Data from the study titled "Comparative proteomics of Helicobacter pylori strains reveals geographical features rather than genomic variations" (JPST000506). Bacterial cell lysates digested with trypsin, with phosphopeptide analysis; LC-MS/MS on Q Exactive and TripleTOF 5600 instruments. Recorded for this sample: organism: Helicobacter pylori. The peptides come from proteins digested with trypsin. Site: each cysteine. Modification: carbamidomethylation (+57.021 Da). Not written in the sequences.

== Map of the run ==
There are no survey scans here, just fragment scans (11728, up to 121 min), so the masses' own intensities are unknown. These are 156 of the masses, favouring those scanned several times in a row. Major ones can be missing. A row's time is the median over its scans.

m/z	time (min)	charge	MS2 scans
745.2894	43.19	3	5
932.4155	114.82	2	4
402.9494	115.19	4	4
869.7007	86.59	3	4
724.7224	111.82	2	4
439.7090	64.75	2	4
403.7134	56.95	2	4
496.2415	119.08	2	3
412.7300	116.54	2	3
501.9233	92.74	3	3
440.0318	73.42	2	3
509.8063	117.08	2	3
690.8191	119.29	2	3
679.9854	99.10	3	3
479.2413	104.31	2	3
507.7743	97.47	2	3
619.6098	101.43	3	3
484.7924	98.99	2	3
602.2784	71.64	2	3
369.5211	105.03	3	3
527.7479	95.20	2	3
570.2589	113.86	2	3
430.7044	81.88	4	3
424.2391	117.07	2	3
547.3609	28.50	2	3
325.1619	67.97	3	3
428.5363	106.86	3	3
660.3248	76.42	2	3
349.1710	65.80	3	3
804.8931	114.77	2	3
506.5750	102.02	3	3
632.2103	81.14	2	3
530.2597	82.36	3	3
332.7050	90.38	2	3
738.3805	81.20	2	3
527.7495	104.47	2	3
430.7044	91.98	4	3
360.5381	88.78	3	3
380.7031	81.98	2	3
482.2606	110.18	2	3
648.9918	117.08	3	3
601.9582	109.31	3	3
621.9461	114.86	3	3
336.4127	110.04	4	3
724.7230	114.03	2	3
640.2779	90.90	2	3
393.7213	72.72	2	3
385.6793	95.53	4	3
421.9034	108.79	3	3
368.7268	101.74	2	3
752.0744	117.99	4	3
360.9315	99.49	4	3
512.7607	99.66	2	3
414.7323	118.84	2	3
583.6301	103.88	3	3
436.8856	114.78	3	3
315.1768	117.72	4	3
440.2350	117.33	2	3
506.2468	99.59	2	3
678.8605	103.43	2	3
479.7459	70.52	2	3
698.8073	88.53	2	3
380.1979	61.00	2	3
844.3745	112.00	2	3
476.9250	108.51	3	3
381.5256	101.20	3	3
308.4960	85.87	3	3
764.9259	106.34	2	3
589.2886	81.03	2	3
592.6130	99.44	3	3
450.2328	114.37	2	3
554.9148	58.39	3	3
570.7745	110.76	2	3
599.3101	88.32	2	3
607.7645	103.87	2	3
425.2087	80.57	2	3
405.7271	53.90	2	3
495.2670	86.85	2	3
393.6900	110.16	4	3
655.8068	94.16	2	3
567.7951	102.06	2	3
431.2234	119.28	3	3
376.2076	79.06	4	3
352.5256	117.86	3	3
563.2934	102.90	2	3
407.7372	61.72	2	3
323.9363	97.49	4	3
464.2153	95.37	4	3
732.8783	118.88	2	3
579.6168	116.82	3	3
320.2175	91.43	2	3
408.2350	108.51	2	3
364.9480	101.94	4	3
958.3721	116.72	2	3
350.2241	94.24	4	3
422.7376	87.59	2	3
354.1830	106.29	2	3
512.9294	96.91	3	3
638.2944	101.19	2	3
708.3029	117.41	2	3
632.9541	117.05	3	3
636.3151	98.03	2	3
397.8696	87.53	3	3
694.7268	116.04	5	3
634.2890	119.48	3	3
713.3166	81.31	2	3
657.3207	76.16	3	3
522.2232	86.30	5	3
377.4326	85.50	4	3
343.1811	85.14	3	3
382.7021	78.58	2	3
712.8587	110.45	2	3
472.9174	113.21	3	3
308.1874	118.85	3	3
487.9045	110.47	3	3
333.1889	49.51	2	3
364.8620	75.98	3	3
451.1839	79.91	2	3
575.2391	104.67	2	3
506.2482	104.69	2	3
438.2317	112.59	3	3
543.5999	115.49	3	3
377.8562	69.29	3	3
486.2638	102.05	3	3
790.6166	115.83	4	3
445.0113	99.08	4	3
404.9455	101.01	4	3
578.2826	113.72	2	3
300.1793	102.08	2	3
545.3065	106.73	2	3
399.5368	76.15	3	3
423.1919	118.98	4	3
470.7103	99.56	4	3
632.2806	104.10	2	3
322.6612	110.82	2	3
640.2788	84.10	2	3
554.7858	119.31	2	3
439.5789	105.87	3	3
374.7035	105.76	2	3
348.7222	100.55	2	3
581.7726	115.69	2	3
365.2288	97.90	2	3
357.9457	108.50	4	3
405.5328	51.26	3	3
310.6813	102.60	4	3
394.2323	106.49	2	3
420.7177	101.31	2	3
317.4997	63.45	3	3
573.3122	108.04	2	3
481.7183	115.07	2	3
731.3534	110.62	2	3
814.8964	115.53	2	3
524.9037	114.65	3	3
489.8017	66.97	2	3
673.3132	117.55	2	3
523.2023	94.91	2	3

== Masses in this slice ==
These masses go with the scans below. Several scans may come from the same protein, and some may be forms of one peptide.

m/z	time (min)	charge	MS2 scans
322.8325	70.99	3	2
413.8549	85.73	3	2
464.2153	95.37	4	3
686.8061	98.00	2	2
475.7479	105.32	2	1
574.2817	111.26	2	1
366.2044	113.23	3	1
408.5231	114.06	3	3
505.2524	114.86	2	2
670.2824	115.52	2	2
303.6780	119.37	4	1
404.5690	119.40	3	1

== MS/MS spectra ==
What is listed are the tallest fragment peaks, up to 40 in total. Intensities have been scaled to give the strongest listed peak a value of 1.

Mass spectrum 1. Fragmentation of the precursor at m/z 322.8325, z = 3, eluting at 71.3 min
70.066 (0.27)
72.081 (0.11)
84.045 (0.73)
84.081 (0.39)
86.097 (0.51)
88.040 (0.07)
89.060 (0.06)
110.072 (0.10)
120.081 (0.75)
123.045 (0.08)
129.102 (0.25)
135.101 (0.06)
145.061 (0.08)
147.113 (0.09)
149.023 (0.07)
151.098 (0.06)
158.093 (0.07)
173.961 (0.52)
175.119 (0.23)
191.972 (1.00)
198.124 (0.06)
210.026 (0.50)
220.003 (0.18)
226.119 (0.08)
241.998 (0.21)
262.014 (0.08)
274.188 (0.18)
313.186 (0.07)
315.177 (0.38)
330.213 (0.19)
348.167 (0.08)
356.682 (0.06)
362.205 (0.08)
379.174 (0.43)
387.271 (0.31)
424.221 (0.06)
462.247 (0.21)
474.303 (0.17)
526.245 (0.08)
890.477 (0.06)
Leading candidate: KSPQFGM[+15.9949]R - secure
Matched peaks: 175.119 -> y1, 379.174 -> y3, 526.245 -> y4, 313.186 -> b3, 158.093 -> y1-NH3, 315.177 -> y3-CH4SO, 462.247 -> y4-CH4SO, 198.124 -> b2-H2O, 424.221 -> b4-NH3, 70.066 -> immonium P, 84.045 -> immonium Q-NH3, 84.081 -> immonium K-NH3, 120.081 -> immonium F

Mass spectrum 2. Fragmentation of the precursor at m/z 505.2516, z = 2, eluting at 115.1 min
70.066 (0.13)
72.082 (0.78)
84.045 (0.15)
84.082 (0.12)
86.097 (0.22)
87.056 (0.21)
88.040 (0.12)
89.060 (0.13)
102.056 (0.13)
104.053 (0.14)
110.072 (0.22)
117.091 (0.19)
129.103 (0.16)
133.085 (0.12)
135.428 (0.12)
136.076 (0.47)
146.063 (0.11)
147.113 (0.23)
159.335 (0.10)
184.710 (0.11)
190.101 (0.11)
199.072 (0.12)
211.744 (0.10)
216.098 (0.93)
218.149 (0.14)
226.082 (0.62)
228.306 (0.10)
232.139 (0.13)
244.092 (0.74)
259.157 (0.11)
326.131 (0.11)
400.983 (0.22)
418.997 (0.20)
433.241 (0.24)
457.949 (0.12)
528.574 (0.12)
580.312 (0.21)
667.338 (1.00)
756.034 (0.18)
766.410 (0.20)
Leading candidate: NEVSFSQAK - secure
Matched peaks: 147.113 -> y1, 218.149 -> y2, 433.241 -> y4, 580.312 -> y5, 667.338 -> y6, 766.410 -> y7, 244.092 -> b2, 129.103 -> y1-H2O, 226.082 -> b2-H2O, 326.131 -> b3-NH3, 87.056 -> a1, 216.098 -> a2, 72.082 -> immonium V, 84.045 -> immonium E-H2O, 84.082 -> immonium K-NH3, 102.056 -> immonium E

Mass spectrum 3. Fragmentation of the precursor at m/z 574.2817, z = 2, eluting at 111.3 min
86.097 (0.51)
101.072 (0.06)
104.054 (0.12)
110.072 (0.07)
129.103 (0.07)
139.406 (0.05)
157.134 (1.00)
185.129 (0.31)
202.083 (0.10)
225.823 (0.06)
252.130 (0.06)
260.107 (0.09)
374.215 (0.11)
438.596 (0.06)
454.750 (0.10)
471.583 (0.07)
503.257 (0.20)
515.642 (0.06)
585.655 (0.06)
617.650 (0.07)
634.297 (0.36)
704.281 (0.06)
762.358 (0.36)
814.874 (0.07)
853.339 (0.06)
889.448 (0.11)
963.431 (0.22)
Leading candidate: ALSNQMEQAR - secure
Matched peaks: 374.215 -> y3, 503.257 -> y4, 634.297 -> y5, 762.358 -> y6, 963.431 -> y8, 185.129 -> b2, 157.134 -> a2, 202.083 -> internal-SN, 260.107 -> internal-QM, 86.097 -> immonium L/I, 101.072 -> immonium Q, 104.054 -> immonium M

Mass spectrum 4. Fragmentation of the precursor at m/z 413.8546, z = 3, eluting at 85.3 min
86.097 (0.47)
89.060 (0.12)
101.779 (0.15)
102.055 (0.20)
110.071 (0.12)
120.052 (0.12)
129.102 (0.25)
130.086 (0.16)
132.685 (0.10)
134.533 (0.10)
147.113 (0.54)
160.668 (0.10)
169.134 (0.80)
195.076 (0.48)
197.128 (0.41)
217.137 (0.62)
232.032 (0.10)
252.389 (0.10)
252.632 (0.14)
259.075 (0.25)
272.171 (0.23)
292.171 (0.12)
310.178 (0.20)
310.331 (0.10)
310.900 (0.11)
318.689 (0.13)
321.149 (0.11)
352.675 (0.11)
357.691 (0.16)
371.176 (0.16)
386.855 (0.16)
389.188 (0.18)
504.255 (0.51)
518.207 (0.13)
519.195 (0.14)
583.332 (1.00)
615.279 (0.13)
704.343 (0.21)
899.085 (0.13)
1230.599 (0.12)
Leading candidate: QM[+15.9949]LM[+15.9949]AEGHYK - secure
Matched peaks: 147.113 -> y1, 310.178 -> y2, 504.255 -> y4, 252.632 -> y4++, 704.343 -> y6, 352.675 -> y6++, 389.188 -> b3, 129.102 -> y1-H2O, 130.086 -> y1-NH3, 615.279 -> y5-H2O, 259.075 -> b2-NH3, 371.176 -> b3-H2O, 518.207 -> b4-H2O, 519.195 -> b4-NH3, 86.097 -> immonium L/I, 102.055 -> immonium E, 110.071 -> immonium H

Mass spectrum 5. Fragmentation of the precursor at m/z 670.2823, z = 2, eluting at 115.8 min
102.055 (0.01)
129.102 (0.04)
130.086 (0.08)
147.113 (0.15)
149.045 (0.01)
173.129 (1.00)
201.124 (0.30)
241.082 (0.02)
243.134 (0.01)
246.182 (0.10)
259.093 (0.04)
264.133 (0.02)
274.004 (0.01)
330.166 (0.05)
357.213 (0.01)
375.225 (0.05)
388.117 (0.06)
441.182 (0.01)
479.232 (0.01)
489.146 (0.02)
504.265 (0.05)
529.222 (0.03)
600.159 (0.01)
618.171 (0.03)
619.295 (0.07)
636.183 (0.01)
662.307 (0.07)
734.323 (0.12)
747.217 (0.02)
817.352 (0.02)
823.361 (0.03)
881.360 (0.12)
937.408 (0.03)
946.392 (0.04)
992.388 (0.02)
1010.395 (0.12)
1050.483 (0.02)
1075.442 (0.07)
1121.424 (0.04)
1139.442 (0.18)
Leading candidate: SLEEM[+15.9949]DDEEVK - secure
Matched peaks: 147.113 -> y1, 246.182 -> y2, 375.225 -> y3, 504.265 -> y4, 619.295 -> y5, 734.323 -> y6, 881.360 -> y7, 441.182 -> y7++, 1010.395 -> y8, 1139.442 -> y9, 201.124 -> b2, 330.166 -> b3, 129.102 -> y1-H2O, 130.086 -> y1-NH3, 357.213 -> y3-H2O, 992.388 -> y8-H2O, 1075.442 -> y9-CH4SO, 1121.424 -> y9-H2O, 173.129 -> a2, 241.082 -> internal-EE-H2O, 243.134 -> internal-LE, 259.093 -> internal-EE, 489.146 -> internal-DDEE, 102.055 -> immonium E

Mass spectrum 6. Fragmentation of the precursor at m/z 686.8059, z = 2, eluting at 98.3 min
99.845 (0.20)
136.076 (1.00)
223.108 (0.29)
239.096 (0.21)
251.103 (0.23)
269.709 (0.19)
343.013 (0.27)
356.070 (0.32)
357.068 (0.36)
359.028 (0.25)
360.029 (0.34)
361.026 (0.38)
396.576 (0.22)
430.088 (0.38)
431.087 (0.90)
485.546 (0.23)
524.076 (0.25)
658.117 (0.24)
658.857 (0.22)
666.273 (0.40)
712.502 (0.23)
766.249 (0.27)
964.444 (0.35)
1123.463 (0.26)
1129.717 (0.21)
Leading candidate: YSGTGGAIM[+15.9949]QEDK - probable
Matched peaks: 666.273 -> y5, 964.444 -> y9, 251.103 -> b2, 223.108 -> a2, 136.076 -> immonium Y

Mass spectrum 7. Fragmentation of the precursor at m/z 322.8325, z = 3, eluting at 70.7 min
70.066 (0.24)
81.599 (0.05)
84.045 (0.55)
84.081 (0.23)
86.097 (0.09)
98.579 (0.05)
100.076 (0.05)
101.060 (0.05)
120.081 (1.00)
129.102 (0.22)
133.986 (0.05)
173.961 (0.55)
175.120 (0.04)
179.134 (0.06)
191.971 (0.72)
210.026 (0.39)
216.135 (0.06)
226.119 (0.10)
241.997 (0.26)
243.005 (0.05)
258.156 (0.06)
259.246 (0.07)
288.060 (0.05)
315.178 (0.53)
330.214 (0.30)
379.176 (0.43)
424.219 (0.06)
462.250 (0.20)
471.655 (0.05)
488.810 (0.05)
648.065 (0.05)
Leading candidate: KSPQFGM[+15.9949]R - probable
Matched peaks: 175.120 -> y1, 379.176 -> y3, 216.135 -> b2, 258.156 -> y2-CH4SO, 315.178 -> y3-CH4SO, 462.250 -> y4-CH4SO, 424.219 -> b4-NH3, 70.066 -> immonium P, 84.045 -> immonium Q-NH3, 84.081 -> immonium K-NH3, 120.081 -> immonium F

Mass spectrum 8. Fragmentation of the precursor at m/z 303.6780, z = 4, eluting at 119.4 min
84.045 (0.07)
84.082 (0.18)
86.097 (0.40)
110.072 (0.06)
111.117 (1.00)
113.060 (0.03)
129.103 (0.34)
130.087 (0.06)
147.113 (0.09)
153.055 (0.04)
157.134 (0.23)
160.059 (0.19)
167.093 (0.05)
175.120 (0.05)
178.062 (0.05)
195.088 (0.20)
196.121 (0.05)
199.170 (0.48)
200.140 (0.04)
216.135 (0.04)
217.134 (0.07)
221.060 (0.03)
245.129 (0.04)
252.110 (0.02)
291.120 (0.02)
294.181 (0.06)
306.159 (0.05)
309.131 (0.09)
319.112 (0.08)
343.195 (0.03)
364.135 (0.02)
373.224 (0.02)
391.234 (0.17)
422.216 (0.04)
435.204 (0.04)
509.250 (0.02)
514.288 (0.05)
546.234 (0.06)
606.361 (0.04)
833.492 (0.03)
Leading candidate: AIGHNISKPFK - secure
Matched peaks: 147.113 -> y1, 294.181 -> y2, 391.234 -> y3, 196.121 -> y3++, 606.361 -> y5, 833.492 -> y7, 514.288 -> y9++, 343.195 -> y9+++, 129.103 -> y1-H2O, 130.087 -> y1-NH3, 373.224 -> y3-H2O, 157.134 -> a2, 309.131 -> internal-GHN, 422.216 -> internal-IGHN, 84.082 -> immonium K-NH3, 86.097 -> immonium L/I, 110.072 -> immonium H

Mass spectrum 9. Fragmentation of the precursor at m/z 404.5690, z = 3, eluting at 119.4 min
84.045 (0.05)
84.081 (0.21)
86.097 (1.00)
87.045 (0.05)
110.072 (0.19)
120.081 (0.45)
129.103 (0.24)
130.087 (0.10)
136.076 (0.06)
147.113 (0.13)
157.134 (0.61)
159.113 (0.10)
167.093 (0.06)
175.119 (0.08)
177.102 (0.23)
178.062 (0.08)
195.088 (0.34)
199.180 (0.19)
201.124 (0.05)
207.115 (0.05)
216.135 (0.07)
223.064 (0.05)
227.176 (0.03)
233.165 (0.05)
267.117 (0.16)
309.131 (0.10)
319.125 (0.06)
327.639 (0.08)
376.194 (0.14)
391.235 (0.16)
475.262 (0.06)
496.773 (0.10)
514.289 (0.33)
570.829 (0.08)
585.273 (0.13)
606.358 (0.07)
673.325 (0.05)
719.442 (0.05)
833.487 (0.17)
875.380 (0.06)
The same neutral mass as scan 8, in a different charge state and at about the same time. Recurring here: scan 8's y1, y3, y5, y7 and y9++.
Leading candidate: AIGHNISKPFK - secure
Matched peaks: 147.113 -> y1, 391.235 -> y3, 606.358 -> y5, 719.442 -> y6, 833.487 -> y7, 514.289 -> y9++, 570.829 -> y10++, 129.103 -> y1-H2O, 130.087 -> y1-NH3, 157.134 -> a2, 167.093 -> internal-GH-CO, 195.088 -> internal-GH, 201.124 -> internal-IS, 216.135 -> internal-SK, 309.131 -> internal-GHN, 84.081 -> immonium K-NH3, 86.097 -> immonium L/I, 110.072 -> immonium H, 120.081 -> immonium F

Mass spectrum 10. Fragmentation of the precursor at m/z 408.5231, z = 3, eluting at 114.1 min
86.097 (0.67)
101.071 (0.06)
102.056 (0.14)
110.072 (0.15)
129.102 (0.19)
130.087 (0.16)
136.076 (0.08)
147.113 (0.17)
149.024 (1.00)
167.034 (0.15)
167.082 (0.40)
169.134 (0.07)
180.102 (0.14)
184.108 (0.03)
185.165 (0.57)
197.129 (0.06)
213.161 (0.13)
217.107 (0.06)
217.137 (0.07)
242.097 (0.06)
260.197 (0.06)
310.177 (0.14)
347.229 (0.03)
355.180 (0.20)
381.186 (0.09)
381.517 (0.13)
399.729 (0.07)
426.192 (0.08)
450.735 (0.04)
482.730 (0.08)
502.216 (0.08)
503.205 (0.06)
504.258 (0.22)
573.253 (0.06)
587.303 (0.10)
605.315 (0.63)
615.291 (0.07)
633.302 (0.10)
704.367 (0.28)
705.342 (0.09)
Compared with scan 4, the neutral mass is about 15.99 Da lighter. The peaks in common include scan 4's y1, y2 and y4.
Leading candidate: QMLM[+15.9949]AEGHYK - secure
Matched peaks: 147.113 -> y1, 310.177 -> y2, 504.258 -> y4, 633.302 -> y5, 426.192 -> y7++, 482.730 -> y8++, 129.102 -> y1-H2O, 130.087 -> y1-NH3, 615.291 -> y5-H2O, 450.735 -> y8-CH4SO++, 242.097 -> b2-H2O, 355.180 -> b3-H2O, 502.216 -> b4-H2O, 503.205 -> b4-NH3, 573.253 -> b5-H2O, 101.071 -> a1, 86.097 -> immonium L/I, 102.056 -> immonium E, 110.072 -> immonium H, 136.076 -> immonium Y

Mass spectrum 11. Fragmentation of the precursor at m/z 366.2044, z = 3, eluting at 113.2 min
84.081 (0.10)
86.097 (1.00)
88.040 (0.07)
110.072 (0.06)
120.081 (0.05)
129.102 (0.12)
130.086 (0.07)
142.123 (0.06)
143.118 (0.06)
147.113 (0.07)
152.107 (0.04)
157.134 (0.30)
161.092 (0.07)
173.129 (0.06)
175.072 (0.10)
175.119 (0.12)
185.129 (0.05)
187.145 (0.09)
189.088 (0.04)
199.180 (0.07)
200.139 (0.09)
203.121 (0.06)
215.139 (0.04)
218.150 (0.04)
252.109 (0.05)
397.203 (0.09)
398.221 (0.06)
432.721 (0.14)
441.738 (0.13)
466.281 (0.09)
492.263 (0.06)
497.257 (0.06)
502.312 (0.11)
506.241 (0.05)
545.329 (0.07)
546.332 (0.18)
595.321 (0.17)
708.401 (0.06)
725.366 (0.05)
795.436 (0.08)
Leading candidate: LTSSIEYKR - uncertain; else LTSSLEYKR - uncertain
These differ only by I and L, which have the same mass.
Matched peaks (best match): 175.119 -> y1, 466.281 -> y3, 595.321 -> y4, 708.401 -> y5, 795.436 -> y6, 398.221 -> y6++, 441.738 -> y7++, 492.263 -> y8++, 215.139 -> b2, 187.145 -> a2, 161.092 -> internal-TS-CO, 175.072 -> internal-SS, 189.088 -> internal-TS, 84.081 -> immonium K-NH3, 86.097 -> immonium L/I

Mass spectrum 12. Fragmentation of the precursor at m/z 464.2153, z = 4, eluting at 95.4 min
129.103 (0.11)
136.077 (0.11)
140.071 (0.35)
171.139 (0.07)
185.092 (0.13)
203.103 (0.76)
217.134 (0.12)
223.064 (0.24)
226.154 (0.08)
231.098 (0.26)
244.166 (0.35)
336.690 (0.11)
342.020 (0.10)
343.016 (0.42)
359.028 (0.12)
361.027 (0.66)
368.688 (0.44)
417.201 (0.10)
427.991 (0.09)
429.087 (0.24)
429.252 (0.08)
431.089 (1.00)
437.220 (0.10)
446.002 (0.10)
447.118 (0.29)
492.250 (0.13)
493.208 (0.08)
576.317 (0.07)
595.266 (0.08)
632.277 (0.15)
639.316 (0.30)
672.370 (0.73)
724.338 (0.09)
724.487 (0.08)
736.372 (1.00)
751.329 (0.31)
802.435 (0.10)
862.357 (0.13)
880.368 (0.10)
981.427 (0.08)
Leading candidate: TENGYHAAHHPFTM[+15.9949]PK - probable
Matched peaks: 244.166 -> y2, 492.250 -> y4, 639.316 -> y5, 736.372 -> y6, 368.688 -> y6++, 437.220 -> y7++, 231.098 -> b2, 981.427 -> b9, 129.103 -> y1-H2O, 226.154 -> y2-H2O, 672.370 -> y6-CH4SO, 336.690 -> y6-CH4SO++, 203.103 -> a2, 417.201 -> internal-HAAH, 136.077 -> immonium Y

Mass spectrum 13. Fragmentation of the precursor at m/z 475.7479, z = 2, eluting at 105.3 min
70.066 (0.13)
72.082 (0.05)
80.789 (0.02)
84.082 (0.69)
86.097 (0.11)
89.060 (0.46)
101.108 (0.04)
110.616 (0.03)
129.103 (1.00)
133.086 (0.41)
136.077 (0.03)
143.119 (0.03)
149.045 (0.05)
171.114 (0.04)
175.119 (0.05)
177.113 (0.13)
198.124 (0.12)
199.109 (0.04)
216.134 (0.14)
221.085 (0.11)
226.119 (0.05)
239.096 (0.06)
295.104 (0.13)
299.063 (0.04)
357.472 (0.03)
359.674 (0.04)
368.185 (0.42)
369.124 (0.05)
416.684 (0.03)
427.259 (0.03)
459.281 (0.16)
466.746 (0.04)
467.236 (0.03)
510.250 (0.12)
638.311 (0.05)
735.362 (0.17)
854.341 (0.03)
Leading candidate: KSPQFGMR - secure
Matched peaks: 175.119 -> y1, 510.250 -> y4, 638.311 -> y5, 735.362 -> y6, 368.185 -> y6++, 216.134 -> b2, 359.674 -> y6-NH3++, 198.124 -> b2-H2O, 199.109 -> b2-NH3, 101.108 -> a1, 466.746 -> prec-H2O++, 467.236 -> prec-NH3++, 70.066 -> immonium P, 84.082 -> immonium K-NH3

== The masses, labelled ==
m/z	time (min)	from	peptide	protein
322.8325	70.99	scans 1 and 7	KSPQFGM[+15.9949]R	Membrane protein (A0A1A9HD95)
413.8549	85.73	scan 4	QM[+15.9949]LM[+15.9949]AEGHYK	SurA protein (A0A4Y4XKU2)
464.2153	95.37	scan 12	TENGYHAAHHPFTM[+15.9949]PK	aspS
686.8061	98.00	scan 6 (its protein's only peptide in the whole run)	YSGTGGAIM[+15.9949]QEDK	glmU (rests on one peptide)
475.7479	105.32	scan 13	KSPQFGMR	Membrane protein (A0A1A9HD95)
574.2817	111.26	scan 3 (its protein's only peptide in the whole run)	ALSNQMEQAR	flhA (rests on one peptide)
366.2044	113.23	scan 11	LTSSIEYKR (I or L uncertain)	HP_1588 (or a close relative)
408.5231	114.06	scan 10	QMLM[+15.9949]AEGHYK	SurA protein (A0A4Y4XKU2)
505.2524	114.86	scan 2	NEVSFSQAK	SurA protein (A0A4Y4XKU2)
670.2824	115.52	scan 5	SLEEM[+15.9949]DDEEVK	HP_1588 (or a close relative)
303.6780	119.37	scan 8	AIGHNISKPFK	aspS
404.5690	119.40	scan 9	AIGHNISKPFK	aspS

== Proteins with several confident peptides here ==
- Scans 2, 4 and 10: 2 peptides of SurA protein (B0X64_04930, A0A4Y4XKU2). These scans cover residues 233-242 and 369-377 of its 411 residues.
- Scans 5 and 11: 2 peptides of UPF0174 protein HP_1588 (HP_1588, O26107). These scans cover residues 41-49 and 120-130 of its 253 residues. Each could also come from a close relative.
- Scans 8, 9 and 12: 2 peptides of Aspartate--tRNA(Asp/Asn) ligase (aspS, A0A7K1P144). These scans cover residues 258-268 and 436-451 of its 577 residues.